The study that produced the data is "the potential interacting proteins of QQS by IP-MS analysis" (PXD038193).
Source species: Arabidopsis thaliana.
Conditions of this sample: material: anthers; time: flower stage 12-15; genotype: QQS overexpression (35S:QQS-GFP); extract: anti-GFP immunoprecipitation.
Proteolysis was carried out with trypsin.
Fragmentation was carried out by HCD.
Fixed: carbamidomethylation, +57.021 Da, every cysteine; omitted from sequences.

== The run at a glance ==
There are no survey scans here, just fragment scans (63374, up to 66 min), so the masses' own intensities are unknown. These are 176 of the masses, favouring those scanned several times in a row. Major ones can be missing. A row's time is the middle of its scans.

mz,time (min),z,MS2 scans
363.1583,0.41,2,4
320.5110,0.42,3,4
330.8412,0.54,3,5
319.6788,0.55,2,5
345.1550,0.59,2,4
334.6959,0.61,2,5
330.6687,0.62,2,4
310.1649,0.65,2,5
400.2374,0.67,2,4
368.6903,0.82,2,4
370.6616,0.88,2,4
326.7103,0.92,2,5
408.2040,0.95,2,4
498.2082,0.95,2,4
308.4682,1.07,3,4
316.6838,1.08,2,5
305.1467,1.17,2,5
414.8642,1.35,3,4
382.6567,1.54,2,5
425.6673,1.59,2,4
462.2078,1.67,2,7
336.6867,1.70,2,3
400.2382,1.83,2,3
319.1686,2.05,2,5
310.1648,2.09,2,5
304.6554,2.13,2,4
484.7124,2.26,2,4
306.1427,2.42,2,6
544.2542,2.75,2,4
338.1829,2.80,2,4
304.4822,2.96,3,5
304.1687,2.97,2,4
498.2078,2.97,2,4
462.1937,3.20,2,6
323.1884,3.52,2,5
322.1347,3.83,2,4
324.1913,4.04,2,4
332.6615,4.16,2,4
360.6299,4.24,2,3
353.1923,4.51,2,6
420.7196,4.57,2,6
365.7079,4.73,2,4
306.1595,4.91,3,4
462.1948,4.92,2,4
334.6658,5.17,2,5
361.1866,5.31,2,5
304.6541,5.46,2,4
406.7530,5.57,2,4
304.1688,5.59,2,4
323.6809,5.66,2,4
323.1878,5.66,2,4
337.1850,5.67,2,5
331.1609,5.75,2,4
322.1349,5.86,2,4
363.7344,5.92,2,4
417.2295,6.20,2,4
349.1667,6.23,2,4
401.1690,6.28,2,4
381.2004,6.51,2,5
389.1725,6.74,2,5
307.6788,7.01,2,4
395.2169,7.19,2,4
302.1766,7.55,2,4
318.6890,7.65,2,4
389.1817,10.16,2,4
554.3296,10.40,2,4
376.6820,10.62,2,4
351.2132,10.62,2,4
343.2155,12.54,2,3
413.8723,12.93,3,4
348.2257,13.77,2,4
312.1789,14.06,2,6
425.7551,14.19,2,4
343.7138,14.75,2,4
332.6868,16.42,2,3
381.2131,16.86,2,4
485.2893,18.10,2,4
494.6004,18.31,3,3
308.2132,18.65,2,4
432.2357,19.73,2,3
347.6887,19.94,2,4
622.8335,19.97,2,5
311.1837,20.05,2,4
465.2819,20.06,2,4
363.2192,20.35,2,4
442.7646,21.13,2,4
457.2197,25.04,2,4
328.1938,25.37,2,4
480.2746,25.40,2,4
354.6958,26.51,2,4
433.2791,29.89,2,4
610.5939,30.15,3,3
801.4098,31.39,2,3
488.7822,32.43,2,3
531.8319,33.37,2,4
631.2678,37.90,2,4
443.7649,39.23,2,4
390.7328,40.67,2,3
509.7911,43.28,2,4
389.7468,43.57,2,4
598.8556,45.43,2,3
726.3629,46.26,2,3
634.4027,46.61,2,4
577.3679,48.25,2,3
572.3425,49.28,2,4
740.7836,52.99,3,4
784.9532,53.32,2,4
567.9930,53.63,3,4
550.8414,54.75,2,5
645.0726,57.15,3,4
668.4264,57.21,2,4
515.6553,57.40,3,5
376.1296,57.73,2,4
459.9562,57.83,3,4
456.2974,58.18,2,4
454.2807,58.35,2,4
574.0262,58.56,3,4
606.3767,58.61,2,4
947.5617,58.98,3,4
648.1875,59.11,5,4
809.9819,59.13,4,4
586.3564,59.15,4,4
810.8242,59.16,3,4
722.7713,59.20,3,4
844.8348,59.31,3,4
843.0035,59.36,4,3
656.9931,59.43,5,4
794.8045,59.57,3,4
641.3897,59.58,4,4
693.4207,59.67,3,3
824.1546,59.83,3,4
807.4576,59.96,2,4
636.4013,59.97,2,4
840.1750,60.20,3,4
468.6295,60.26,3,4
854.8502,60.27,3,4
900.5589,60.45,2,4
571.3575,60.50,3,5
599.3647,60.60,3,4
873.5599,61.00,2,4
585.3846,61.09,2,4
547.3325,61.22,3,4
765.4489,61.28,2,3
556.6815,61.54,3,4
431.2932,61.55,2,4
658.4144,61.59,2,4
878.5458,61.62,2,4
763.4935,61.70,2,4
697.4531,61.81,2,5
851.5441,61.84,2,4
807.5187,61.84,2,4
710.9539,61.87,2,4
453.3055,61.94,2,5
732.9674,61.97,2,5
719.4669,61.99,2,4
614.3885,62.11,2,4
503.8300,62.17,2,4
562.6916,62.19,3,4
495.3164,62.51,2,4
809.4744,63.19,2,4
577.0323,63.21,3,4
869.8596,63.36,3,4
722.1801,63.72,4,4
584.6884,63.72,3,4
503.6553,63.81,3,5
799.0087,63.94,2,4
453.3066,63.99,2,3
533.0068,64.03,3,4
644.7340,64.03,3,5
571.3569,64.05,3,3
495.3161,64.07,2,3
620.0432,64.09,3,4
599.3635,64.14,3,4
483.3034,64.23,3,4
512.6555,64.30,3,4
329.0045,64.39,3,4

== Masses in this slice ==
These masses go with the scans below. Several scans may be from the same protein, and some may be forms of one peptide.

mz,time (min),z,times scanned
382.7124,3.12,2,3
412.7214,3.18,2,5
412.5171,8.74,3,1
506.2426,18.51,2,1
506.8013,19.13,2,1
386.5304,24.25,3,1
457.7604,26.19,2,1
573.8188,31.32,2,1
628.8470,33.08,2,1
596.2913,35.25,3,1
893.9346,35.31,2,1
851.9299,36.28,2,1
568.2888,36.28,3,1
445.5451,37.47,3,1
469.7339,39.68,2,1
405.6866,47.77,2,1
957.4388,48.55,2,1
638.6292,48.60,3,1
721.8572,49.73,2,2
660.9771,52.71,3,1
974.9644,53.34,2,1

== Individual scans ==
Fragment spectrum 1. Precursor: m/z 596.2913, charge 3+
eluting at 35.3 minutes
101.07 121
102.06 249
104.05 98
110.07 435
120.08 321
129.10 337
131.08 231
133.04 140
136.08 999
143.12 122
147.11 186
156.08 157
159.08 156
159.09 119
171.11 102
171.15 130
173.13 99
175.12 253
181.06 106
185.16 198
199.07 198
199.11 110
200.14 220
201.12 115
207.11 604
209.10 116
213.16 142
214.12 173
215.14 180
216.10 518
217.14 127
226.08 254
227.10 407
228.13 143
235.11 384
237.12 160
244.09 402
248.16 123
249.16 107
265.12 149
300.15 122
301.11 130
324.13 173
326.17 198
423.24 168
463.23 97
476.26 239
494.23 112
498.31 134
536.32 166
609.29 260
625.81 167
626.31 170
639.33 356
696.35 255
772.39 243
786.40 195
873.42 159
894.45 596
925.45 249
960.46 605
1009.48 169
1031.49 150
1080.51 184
Ranking:
- NEGVGIHADPTCLTFR	moderate
- NEGVGLHADPTCLTFR	very low
These differ only by I and L, which have the same mass.
Source protein: Disease resistance protein RPP8 (RPP8, Q8W4J9) (or a close relative)
Labelled peaks (top candidate): 894.45 y7, 216.10 a2, 110.07 Imm-H, 244.09 b2, 120.08 Imm-F, 609.29 y10++, 696.35 y5, 226.08 b2-H2O, 175.12 y1, 102.06 Imm-E, 772.39 y14++, 1080.51 y9, 324.13 int HAD, 214.12 int GVG, 1009.48 y8, 423.24 y3, 536.32 y4, 133.04 Imm-C(cam), 301.11 b3

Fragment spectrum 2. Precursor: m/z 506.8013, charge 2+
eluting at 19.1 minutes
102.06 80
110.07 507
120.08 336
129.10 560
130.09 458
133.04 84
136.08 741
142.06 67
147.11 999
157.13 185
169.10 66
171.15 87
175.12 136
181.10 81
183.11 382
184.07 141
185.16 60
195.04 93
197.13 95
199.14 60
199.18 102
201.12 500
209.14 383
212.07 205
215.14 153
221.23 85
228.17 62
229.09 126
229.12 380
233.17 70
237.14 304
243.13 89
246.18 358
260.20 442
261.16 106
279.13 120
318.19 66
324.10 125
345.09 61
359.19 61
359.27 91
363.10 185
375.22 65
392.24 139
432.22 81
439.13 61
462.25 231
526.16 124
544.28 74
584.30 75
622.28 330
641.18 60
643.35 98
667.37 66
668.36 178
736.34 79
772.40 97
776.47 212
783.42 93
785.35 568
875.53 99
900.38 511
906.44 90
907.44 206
Ranking:
- HVVFGQVVK	very high
Source protein: Peptidyl-prolyl cis-trans isomerase CYP18-4 (CYP18-4, Q42406)
Labelled peaks: 147.11 y1, 129.10 y1-H2O, 110.07 Imm-H, 130.09 y1-NH3, 209.14 a2, 246.18 y2, 120.08 Imm-F, 237.14 b2, 776.47 y7, 668.36 b6, 875.53 y8, 432.22 int VFGQ, 318.19 b3-H2O, 228.17 y2-H2O

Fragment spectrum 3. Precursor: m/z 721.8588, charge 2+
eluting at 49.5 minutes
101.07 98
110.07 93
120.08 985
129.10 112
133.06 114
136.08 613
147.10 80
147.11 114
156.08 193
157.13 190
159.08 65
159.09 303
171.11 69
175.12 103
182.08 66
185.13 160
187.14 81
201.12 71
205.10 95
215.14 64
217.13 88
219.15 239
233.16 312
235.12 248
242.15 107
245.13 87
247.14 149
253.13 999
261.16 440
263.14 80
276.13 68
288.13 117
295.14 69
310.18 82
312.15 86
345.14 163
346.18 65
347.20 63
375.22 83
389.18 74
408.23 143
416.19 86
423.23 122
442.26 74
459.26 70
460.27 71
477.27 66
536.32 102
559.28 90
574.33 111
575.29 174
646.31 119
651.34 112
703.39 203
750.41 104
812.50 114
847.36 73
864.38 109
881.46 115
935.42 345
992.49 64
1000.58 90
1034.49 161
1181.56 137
Ranking:
- GTFGAQMVDLGLPH	very high
Source protein: V-type proton ATPase subunit H (VHA-H, Q9LX65)
Labelled peaks: 253.13 y2, 120.08 Imm-F, 235.12 y2-H2O, 156.08 y1, 423.23 y4, 288.13 b3-H2O, 881.46 y8, 651.34 y6, 750.41 y7, 536.32 y5, 101.07 Imm-Q, 110.07 Imm-H, 416.19 b5-H2O, 276.13 int FGA, 159.08 b2, 992.49 y9-NH3

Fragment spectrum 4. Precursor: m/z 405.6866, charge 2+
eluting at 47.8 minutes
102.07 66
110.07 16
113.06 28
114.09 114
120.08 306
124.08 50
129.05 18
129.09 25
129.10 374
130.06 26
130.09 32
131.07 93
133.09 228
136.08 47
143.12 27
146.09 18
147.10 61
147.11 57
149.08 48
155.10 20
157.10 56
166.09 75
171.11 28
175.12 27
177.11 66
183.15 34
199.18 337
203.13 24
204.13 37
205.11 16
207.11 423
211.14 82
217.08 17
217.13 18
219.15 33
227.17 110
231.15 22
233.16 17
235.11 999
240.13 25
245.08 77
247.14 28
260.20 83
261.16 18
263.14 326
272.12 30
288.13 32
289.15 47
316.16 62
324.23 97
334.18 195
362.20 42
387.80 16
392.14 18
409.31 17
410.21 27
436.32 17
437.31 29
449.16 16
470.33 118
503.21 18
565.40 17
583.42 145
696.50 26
Ranking:
- GVDEFPF	low
Source protein: Large ribosomal subunit protein uL16z (RPL10A, Q93VT9) (or a close relative), if the peptide is right
Labelled peaks: 129.10 a2, 263.14 y2, 120.08 Imm-F, 166.09 y1, 157.10 b2, 272.12 b3, 410.21 y3, 392.14 int DEF

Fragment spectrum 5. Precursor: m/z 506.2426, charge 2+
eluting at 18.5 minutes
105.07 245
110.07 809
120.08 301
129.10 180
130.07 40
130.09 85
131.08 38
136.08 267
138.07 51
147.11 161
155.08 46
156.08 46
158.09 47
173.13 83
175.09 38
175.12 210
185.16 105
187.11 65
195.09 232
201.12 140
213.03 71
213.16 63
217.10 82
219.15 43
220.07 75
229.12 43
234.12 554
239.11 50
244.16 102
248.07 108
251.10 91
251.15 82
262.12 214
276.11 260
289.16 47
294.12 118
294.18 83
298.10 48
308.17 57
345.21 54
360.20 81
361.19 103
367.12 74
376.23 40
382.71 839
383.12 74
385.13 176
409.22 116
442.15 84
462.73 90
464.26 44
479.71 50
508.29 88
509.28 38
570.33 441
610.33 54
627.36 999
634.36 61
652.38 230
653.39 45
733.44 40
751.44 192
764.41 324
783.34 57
Ranking:
- SCHGPLANR	very high
Source protein: Large ribosomal subunit protein uL16z (RPL10A, Q93VT9) (or a close relative)
Labelled peaks: 627.36 y6, 382.71 y7++, 110.07 Imm-H, 570.33 y5, 764.41 y7, 195.09 int HG, 175.12 y1, 385.13 b3, 248.07 b2, 462.73 y8++, 442.15 b4, 360.20 y3, 220.07 a2, 367.12 b3-H2O, 610.33 y6-NH3, 298.10 int CH, 289.16 y2, 158.09 y1-NH3, 155.08 int GP

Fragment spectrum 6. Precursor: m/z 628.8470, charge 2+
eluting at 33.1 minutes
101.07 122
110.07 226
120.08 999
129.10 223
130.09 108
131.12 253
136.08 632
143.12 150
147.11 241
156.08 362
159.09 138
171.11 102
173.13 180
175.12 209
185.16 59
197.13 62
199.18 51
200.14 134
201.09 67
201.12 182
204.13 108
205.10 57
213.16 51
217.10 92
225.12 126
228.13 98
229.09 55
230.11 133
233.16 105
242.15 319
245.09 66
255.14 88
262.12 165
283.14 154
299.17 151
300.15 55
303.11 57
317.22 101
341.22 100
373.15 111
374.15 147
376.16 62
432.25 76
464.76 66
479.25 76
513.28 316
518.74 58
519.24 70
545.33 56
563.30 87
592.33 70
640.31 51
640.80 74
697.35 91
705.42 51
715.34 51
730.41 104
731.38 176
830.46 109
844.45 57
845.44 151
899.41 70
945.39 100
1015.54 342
Ranking:
- LQGIDGQLDGLK	very high
Source protein: Disease resistance protein RPP8 (RPP8, Q8W4J9)
Labelled peaks: 1015.54 y10, 242.15 b2, 147.11 y1, 129.10 y1-H2O, 845.44 y8, 299.17 b3, 225.12 b2-NH3, 101.07 Imm-Q, 130.09 y1-NH3, 730.41 y7, 317.22 y3, 563.30 y11-H2O++, 432.25 y4, 545.33 y5

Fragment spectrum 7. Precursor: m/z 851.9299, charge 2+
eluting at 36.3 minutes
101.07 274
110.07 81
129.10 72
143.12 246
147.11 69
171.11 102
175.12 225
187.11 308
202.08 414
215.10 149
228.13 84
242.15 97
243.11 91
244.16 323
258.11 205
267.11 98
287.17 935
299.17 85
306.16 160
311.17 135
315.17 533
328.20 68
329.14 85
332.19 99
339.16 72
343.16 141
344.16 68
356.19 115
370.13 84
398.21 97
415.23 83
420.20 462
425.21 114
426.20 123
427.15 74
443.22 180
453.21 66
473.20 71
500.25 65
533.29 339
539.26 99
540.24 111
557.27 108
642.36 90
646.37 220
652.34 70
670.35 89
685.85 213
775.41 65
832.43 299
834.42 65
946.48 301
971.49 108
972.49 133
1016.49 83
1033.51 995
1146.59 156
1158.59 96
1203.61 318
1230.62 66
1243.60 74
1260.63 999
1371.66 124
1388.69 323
Ranking:
- SGGIQGGISNGEIINMR	very high
Source protein: Chorismate synthase, chloroplastic (EMB1144, P57720)
Labelled peaks: 1260.63 y12, 1033.51 y9, 287.17 a4, 315.17 b4, 420.20 y3, 202.08 b3, 533.29 y4, 1388.69 y13, 1203.61 y11, 946.48 y8, 832.43 y7, 101.07 Imm-Q, 143.12 int GI-CO, 175.12 y1, 646.37 y5, 685.85 y13-H2O++, 443.22 b5, 306.16 y2, 1146.59 y10, 1371.66 y13-NH3, 426.20 b5-NH3, 356.19 int GGIQ, 425.21 b5-H2O, 540.24 b7-NH3, 557.27 b7, 171.11 int GI, 539.26 b7-H2O, 242.15 int IQ, 243.11 int QGG, 642.36 a8, 670.35 b8, 299.17 int GIQ, 228.13 int IN, 415.23 a5, 1016.49 y9-NH3, 1243.60 y12-NH3, 652.34 b8-H2O, 775.41 y6, 500.25 b6

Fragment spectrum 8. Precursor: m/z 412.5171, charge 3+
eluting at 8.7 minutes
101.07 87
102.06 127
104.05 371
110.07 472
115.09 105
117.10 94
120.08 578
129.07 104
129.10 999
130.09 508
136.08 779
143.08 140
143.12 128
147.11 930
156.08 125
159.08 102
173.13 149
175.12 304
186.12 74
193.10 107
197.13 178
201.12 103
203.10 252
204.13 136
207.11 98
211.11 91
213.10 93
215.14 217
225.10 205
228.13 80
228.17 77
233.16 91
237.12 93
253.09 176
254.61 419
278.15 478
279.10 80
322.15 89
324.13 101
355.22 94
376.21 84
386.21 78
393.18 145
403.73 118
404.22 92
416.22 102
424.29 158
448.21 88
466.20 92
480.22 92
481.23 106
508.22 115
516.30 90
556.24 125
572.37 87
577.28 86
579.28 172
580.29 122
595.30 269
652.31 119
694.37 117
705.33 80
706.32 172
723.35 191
Ranking:
- PSHADATYDMK	very high
Source protein: Chorismate synthase, chloroplastic (EMB1144, P57720)
Labelled peaks: 129.10 y1-H2O, 147.11 y1, 136.08 Imm-Y, 130.09 y1-NH3, 278.15 y2, 110.07 Imm-H, 254.61 b5++, 104.05 Imm-M, 393.18 b4, 556.24 y4, 508.22 b5, 324.13 int HAD, 322.15 b3

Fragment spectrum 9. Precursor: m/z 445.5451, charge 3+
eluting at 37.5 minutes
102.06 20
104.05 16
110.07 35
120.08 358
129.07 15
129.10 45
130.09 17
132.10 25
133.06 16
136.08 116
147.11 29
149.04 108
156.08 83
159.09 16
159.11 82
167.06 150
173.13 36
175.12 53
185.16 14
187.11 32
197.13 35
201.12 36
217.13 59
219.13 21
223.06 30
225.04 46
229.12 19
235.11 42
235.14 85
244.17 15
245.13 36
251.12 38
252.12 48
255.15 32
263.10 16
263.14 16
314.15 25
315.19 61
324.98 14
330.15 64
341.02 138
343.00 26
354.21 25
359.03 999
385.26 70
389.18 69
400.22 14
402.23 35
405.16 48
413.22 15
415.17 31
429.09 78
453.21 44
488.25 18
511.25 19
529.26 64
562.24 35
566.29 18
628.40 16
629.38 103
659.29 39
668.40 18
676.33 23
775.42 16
Ranking:
- KGVDEFPFCVH	high
Source protein: Large ribosomal subunit protein uL16z (RPL10A, Q93VT9) (or a close relative)
Labelled peaks: 120.08 Imm-F, 156.08 y1, 529.26 b5, 330.15 y5++, 405.16 int PFC, 659.29 y5, 110.07 Imm-H, 562.24 y4, 255.15 y2, 415.17 y3, 676.33 b6, 102.06 Imm-E, 511.25 b5-H2O, 400.22 b4

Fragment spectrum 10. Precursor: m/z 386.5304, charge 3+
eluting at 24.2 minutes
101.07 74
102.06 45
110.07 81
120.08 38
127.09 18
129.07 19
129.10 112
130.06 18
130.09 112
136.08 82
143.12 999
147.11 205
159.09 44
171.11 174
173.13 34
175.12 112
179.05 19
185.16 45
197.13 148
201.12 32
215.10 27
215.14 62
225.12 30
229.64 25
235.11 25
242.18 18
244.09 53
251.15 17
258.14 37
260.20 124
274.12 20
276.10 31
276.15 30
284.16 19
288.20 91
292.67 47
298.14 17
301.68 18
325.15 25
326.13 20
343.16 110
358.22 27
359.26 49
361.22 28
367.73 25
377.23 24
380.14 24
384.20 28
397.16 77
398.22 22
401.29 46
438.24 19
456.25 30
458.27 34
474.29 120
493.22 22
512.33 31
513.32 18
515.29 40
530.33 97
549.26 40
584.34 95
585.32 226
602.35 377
Ranking:
- CVHLVSWEK	moderate
Source protein: Large ribosomal subunit protein uL16z (RPL10A, Q93VT9) (or a close relative), if the peptide is right
Labelled peaks: 147.11 y1, 129.10 y1-H2O, 130.09 y1-NH3, 110.07 Imm-H, 397.16 b3, 102.06 Imm-E, 159.09 Imm-W, 549.26 y4, 258.14 y2-H2O, 276.15 y2

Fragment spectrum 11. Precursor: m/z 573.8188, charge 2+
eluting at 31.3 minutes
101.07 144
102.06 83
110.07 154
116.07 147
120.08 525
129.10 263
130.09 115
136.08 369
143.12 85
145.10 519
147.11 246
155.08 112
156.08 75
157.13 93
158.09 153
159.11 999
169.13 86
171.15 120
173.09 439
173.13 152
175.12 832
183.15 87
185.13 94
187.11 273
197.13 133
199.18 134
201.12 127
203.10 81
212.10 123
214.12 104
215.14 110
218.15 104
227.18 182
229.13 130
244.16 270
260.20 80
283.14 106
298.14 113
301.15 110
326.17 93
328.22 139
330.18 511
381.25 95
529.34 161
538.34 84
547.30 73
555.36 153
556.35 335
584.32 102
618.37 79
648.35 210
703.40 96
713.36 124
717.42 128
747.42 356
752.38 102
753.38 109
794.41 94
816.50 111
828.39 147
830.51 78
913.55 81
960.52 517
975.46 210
Ranking:
- SVGGVVTCIVR	very high
Source protein: Chorismate synthase, chloroplastic (EMB1144, P57720)
Labelled peaks: 159.11 a2, 175.12 y1, 960.52 y9, 747.42 y6, 187.11 b2, 648.35 y5, 158.09 y1-NH3, 301.15 b4, 283.14 b4-H2O, 214.12 int VGG, 547.30 y4

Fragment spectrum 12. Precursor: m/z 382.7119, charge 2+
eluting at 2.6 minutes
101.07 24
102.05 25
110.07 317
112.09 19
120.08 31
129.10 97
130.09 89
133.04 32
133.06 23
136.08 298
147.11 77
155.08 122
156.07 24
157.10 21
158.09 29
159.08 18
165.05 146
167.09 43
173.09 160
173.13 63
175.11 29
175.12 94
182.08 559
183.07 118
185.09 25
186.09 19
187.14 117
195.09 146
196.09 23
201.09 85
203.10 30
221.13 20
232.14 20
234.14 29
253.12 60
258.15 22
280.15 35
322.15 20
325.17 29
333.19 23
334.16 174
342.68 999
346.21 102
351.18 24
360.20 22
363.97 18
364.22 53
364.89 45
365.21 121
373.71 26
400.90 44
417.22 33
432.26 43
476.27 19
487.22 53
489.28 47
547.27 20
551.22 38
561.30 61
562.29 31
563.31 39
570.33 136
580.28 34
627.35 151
Compared with scan 5, this peptide measures about 247.06 Da lighter. Shared peaks include scan 5's y1, y3, y5 and y6. Moved by the same mass: that scan's b4 to 195.09 (b2 here).
Ranking:
- HGPLANR	low
Source protein: Large ribosomal subunit protein uL16z (RPL10A, Q93VT9) (or a close relative), if the peptide is right
Labelled peaks: 110.07 Imm-H, 627.35 y6, 195.09 b2, 570.33 y5, 175.12 y1, 167.09 a2, 158.09 y1-NH3, 373.71 p-H2O++, 360.20 y3, 112.09 Imm-R-NH3, 476.27 b5

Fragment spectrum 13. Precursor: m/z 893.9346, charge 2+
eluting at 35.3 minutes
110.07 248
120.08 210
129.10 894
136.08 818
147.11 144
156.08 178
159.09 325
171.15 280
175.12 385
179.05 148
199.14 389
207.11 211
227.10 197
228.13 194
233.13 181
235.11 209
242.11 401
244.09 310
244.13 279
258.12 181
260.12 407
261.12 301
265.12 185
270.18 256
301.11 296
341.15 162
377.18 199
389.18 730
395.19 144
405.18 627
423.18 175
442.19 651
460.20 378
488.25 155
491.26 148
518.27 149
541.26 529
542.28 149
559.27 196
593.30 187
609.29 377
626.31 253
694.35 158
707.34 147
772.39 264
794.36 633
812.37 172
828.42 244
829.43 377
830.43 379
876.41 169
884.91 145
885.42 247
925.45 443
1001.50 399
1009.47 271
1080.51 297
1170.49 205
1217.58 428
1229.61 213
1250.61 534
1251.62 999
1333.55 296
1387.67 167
Ranking:
- NEGVGIHADPTCLTFR	moderate
- NEGVGLHADPTCLTFR	very low
These differ only by I and L, which have the same mass.
Source protein: Disease resistance protein RPP8 (RPP8, Q8W4J9) (or a close relative)
Labelled peaks (top candidate): 1217.58 y10, 175.12 y1, 609.29 y10++, 244.09 b2, 1080.51 y9, 301.11 b3, 1009.47 y8, 772.39 y14++, 110.07 Imm-H, 885.42 p-NH3++, 120.08 Imm-F, 1387.67 y12, 694.35 y12++, 707.34 b7
Probable second peptide in the scan: SATYLPEVPAHEGWTK (2+, m/z 893.44): 147.11 y1, 260.12 b3, 491.26 y4, 925.45 y8, 1250.61 y11

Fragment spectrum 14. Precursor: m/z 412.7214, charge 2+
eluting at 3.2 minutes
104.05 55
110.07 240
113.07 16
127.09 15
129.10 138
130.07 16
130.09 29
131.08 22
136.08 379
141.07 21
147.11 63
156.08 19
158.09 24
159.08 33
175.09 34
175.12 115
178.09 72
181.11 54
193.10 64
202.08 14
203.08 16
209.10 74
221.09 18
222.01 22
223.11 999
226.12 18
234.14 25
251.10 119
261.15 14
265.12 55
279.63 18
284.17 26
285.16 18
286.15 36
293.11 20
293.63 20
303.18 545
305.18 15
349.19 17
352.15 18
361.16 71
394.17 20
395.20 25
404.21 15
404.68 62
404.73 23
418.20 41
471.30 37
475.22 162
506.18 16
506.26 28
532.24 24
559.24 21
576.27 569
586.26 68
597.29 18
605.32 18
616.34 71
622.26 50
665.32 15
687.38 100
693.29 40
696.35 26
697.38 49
Ranking: none found

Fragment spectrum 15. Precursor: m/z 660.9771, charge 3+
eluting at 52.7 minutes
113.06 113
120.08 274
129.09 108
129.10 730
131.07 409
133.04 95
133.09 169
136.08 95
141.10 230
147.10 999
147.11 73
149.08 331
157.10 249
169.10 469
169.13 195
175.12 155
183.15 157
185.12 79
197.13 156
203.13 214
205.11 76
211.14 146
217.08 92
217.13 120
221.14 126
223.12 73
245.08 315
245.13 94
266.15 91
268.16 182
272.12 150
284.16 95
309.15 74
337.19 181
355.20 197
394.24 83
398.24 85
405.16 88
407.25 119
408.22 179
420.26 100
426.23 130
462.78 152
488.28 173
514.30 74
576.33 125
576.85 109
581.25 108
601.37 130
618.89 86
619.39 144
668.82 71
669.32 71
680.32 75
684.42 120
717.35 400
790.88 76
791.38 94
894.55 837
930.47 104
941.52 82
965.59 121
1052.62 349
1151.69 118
Ranking:
- GVDEFPFCVHLVSW(diox)EK	moderate
Source protein: Large ribosomal subunit protein uL16z (RPL10A, Q93VT9) (or a close relative), if the peptide is right
Labelled peaks: 129.10 a2, 717.35 y11++, 120.08 Imm-F, 157.10 b2, 272.12 b3, 581.25 y4, 930.47 y7, 133.04 Imm-C(cam), 791.38 y12++ 13C, 790.88 y12++, 680.32 y5, 147.11 y1, 668.82 y10++, 669.32 y10++ 13C

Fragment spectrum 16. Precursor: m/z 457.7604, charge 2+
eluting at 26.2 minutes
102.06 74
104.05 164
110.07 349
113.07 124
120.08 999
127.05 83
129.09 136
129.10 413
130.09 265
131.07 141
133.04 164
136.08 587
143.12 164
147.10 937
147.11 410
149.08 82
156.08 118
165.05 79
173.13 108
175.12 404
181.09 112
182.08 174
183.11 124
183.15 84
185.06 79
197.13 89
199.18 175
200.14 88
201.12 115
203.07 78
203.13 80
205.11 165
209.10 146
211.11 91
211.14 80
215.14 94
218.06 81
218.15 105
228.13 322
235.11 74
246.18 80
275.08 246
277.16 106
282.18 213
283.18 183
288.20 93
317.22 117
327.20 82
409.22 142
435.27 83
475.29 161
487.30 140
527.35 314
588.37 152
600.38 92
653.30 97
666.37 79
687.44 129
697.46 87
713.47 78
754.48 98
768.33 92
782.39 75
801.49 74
Ranking:
- CGGLPLAVK	very high
Source protein: Disease resistance protein RPP8 (RPP8, Q8W4J9) (or a close relative)
Labelled peaks: 129.10 y1-H2O, 147.11 y1, 527.35 y5, 130.09 y1-NH3, 275.08 b3, 133.04 a1, 317.22 y3, 754.48 y8, 697.46 y7, 218.06 b2, 246.18 y2

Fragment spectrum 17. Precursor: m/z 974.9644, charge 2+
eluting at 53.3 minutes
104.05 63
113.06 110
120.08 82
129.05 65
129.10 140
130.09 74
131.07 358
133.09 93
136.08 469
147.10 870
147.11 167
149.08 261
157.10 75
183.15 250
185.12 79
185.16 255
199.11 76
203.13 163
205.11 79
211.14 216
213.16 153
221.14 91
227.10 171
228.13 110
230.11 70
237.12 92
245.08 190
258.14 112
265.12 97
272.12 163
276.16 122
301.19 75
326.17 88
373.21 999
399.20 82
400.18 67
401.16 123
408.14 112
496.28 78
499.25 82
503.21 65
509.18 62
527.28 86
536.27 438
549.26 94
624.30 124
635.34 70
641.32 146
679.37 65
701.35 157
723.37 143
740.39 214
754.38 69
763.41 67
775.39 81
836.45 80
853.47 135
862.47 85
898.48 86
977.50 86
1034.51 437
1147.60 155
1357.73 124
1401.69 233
Ranking:
- GVDEFPFCVHLVSWEK	very high
Source protein: Large ribosomal subunit protein uL16z (RPL10A, Q93VT9) (or a close relative)
Labelled peaks: 1401.69 y11, 147.11 y1, 272.12 b3, 701.35 y11++, 129.10 a2, 401.16 b4, 276.16 y2, 258.14 y2-H2O, 549.26 y4, 898.48 y7, 120.08 Imm-F, 157.10 b2, 130.09 y1-NH3
Probable second peptide in the scan: VIENANVIMATYEDPLLGDVQVYPEK (3+, m/z 974.16): 213.16 b2, 373.21 y3, 527.28 b5, 536.27 y4, 635.34 y5, 641.32 b6, 740.39 b7, 862.47 y7, 977.50 y8, 1034.51 y9, 1147.60 y10, 1357.73 y12

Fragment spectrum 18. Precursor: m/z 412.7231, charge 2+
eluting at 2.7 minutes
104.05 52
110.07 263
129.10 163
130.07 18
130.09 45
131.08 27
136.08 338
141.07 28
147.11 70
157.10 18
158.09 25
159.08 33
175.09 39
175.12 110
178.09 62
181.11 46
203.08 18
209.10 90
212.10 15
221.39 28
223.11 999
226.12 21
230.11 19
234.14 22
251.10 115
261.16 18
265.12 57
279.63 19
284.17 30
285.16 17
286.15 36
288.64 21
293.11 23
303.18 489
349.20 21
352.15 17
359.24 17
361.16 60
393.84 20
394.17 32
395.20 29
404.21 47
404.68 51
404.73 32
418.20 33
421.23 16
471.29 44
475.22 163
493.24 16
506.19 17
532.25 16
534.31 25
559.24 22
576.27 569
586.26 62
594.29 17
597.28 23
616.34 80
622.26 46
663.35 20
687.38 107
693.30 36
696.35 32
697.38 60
Ranking:
- HAQEALR	low
Source protein: Large ribosomal subunit protein uL16z (RPL10A, Q93VT9) (or a close relative), if the peptide is right
Labelled peaks: 110.07 Imm-H, 175.12 y1, 687.38 y6, 209.10 b2, 616.34 y5, 404.21 p-NH3++, 181.11 a2, 158.09 y1-NH3, 359.24 y3

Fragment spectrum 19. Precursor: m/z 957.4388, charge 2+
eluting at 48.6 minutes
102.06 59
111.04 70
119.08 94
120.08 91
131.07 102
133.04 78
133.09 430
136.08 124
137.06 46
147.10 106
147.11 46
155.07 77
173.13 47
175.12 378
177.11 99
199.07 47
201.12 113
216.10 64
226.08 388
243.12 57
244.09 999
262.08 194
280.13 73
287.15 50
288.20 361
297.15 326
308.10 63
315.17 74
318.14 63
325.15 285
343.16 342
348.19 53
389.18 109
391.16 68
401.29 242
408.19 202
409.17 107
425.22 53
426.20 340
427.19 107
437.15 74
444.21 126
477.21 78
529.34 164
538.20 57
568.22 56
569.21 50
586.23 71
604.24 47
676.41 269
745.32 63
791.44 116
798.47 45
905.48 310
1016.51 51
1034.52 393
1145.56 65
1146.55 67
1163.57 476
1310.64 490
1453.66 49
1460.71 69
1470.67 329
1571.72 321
Ranking:
- ENVTCFEENDFQILR	very high
Source protein: V-type proton ATPase subunit H (VHA-H, Q9LX65)
Labelled peaks: 244.09 b2, 1310.64 y10, 1163.57 y9, 1034.52 y8, 226.08 b2-H2O, 175.12 y1, 288.20 y2, 343.16 b3, 426.20 b4-H2O, 1470.67 y11, 1571.72 y12, 905.48 y7, 325.15 b3-H2O, 676.41 y5, 401.29 y3, 262.08 int TC, 529.34 y4, 444.21 b4, 791.44 y6, 201.12 int VT, 120.08 Imm-F, 133.04 Imm-C(cam), 437.15 int CFE, 315.17 a3, 586.23 b5-H2O, 391.16 int DFQ, 1146.55 y9-NH3, 1145.56 y9-H2O, 216.10 a2, 308.10 int CF, 102.06 a1, 538.20 int TCFE, 1016.51 y8-H2O, 604.24 b5, 173.13 int VT-CO

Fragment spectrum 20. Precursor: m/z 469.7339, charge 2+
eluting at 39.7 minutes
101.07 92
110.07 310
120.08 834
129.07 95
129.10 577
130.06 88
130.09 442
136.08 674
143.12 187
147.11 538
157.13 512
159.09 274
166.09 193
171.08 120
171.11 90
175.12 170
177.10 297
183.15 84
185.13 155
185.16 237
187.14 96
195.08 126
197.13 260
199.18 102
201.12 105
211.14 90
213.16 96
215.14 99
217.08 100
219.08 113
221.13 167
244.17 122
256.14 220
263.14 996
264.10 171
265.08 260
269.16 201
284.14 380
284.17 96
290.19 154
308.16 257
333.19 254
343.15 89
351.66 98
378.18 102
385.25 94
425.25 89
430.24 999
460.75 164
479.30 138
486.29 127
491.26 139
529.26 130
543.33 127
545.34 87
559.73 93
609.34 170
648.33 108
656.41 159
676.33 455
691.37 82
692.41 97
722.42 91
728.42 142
Relative to scan 9, the neutral mass is about 396.16 Da lighter. The peaks in common include scan 9's b5 and b6. Shifted by that mass: scan 9's y4 to 166.09 (y1 here), y5 to 263.14 (y2 here).
Ranking:
- KGVDEFPF	low
Source protein: Large ribosomal subunit protein uL16z (RPL10A, Q93VT9) (or a close relative), if the peptide is right
Labelled peaks: 263.14 y2, 120.08 Imm-F, 676.33 b6, 166.09 y1, 529.26 b5, 648.33 a6

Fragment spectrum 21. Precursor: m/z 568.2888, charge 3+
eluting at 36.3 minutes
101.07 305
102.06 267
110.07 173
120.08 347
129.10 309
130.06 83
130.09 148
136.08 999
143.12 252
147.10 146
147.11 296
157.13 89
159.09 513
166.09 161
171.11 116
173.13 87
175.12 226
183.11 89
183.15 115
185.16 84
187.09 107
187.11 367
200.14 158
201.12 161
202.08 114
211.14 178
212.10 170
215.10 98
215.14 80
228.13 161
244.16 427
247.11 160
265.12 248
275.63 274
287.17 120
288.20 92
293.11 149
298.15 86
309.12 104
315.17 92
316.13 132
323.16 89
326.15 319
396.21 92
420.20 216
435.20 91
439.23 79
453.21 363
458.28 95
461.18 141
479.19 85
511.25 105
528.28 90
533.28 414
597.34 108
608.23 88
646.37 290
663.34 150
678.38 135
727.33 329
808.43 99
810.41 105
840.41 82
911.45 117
Same neutral mass as scan 7, in a different charge state and at about the same time. Recurring here: that scan's b3, b4, y1, y3, y4 and y5.
Ranking:
- SGGIQGGISNGEIINMR	high
Source protein: Chorismate synthase, chloroplastic (EMB1144, P57720)
Labelled peaks: 533.28 y4, 101.07 Imm-Q, 646.37 y5, 102.06 Imm-E, 175.12 y1, 420.20 y3, 287.17 a4, 202.08 b3, 808.43 y16++, 315.17 b4

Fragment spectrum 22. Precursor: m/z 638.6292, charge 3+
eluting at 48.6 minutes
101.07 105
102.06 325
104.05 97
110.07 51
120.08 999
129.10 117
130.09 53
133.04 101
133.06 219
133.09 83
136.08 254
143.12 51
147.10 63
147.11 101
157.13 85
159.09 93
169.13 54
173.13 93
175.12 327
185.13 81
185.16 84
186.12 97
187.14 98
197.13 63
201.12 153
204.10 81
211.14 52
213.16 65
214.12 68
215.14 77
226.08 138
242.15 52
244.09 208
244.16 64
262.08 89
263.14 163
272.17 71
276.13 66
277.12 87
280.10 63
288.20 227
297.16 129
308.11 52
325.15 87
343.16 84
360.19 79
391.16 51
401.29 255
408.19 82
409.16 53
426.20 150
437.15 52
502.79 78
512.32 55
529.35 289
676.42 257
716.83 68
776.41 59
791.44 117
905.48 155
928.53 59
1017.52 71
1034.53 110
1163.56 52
Same neutral mass as scan 19, at another charge and at about the same time. Shared peaks include scan 19's y2, y3, y4, y5, y6, y7, y8 and y9.
Ranking:
- ENVTCFEENDFQILR	very high
Source protein: V-type proton ATPase subunit H (VHA-H, Q9LX65)
Labelled peaks: 120.08 Imm-F, 175.12 y1, 102.06 a1, 529.35 y4, 676.42 y5, 401.29 y3, 288.20 y2, 244.09 b2, 905.48 y7, 201.12 int VT, 426.20 b4-H2O, 226.08 b2-H2O, 791.44 y6, 1034.53 y8, 101.07 Imm-Q, 133.04 Imm-C(cam), 186.12 int NV-CO, 173.13 int VT-CO, 262.08 int TC, 325.15 b3-H2O, 277.12 int FE, 343.16 b3, 214.12 int NV, 276.13 int FQ, 512.32 y4-NH3, 1163.56 y9, 242.15 int QI, 308.11 int CF, 437.15 int CFE, 391.16 int DFQ

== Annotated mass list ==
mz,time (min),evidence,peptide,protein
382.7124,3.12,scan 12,HGPLANR (uncertain),"RPL10A (or a close relative), if the peptide is right"
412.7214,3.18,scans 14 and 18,HAQEALR (only a guess),"RPL10A (or a close relative), if the peptide is right"
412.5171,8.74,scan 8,PSHADATYDMK,EMB1144
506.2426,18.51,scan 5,SCHGPLANR,RPL10A (or a close relative)
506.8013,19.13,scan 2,HVVFGQVVK,CYP18-4
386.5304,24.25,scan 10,CVHLVSWEK (uncertain),"RPL10A (or a close relative), if the peptide is right"
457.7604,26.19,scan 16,CGGLPLAVK,RPP8 (or a close relative)
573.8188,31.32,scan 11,SVGGVVTCIVR,EMB1144
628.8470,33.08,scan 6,LQGIDGQLDGLK,RPP8
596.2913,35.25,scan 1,NEGVGIHADPTCLTFR (I or L uncertain),RPP8 (or a close relative)
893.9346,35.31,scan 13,NEGVGIHADPTCLTFR (I or L uncertain),RPP8 (or a close relative)
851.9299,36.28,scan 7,SGGIQGGISNGEIINMR,EMB1144
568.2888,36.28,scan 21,SGGIQGGISNGEIINMR,EMB1144
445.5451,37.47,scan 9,KGVDEFPFCVH,RPL10A (or a close relative)
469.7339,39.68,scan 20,KGVDEFPF (uncertain),"RPL10A (or a close relative), if the peptide is right"
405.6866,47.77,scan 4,GVDEFPF (only a guess),"RPL10A (or a close relative), if the peptide is right"
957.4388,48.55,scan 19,ENVTCFEENDFQILR,VHA-H
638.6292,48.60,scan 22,ENVTCFEENDFQILR,VHA-H
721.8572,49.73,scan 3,GTFGAQMVDLGLPH,VHA-H
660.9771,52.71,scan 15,GVDEFPFCVHLVSW(diox)EK (uncertain),"RPL10A (or a close relative), if the peptide is right"
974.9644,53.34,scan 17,GVDEFPFCVHLVSWEK,RPL10A (or a close relative)

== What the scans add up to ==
- Scans 1, 6, 13 and 16: 3 peptides of Disease resistance protein RPP8 (RPP8, Q8W4J9). These scans cover residues 24-35, 302-317 and 360-368 of its 908 residues. 2 of the peptides could also come from a close relative.
- Scans 3, 19 and 22: 2 peptides of V-type proton ATPase subunit H (VHA-H, Q9LX65). These scans cover residues 273-286 and 348-362 of its 441 residues.
- Scans 5, 9 and 17: 3 peptides of Large ribosomal subunit protein uL16z (RPL10A, Q93VT9). These scans cover residues 41-57 and 201-209 of its 220 residues. Each could also come from a close relative. Scans 4, 10, 12, 15, 18 and 20 may belong here too.
- Scans 7, 8, 11 and 21: 3 peptides of Chorismate synthase, chloroplastic (EMB1144, P57720). These scans cover residues 153-163, 258-268 and 334-350 of its 436 residues.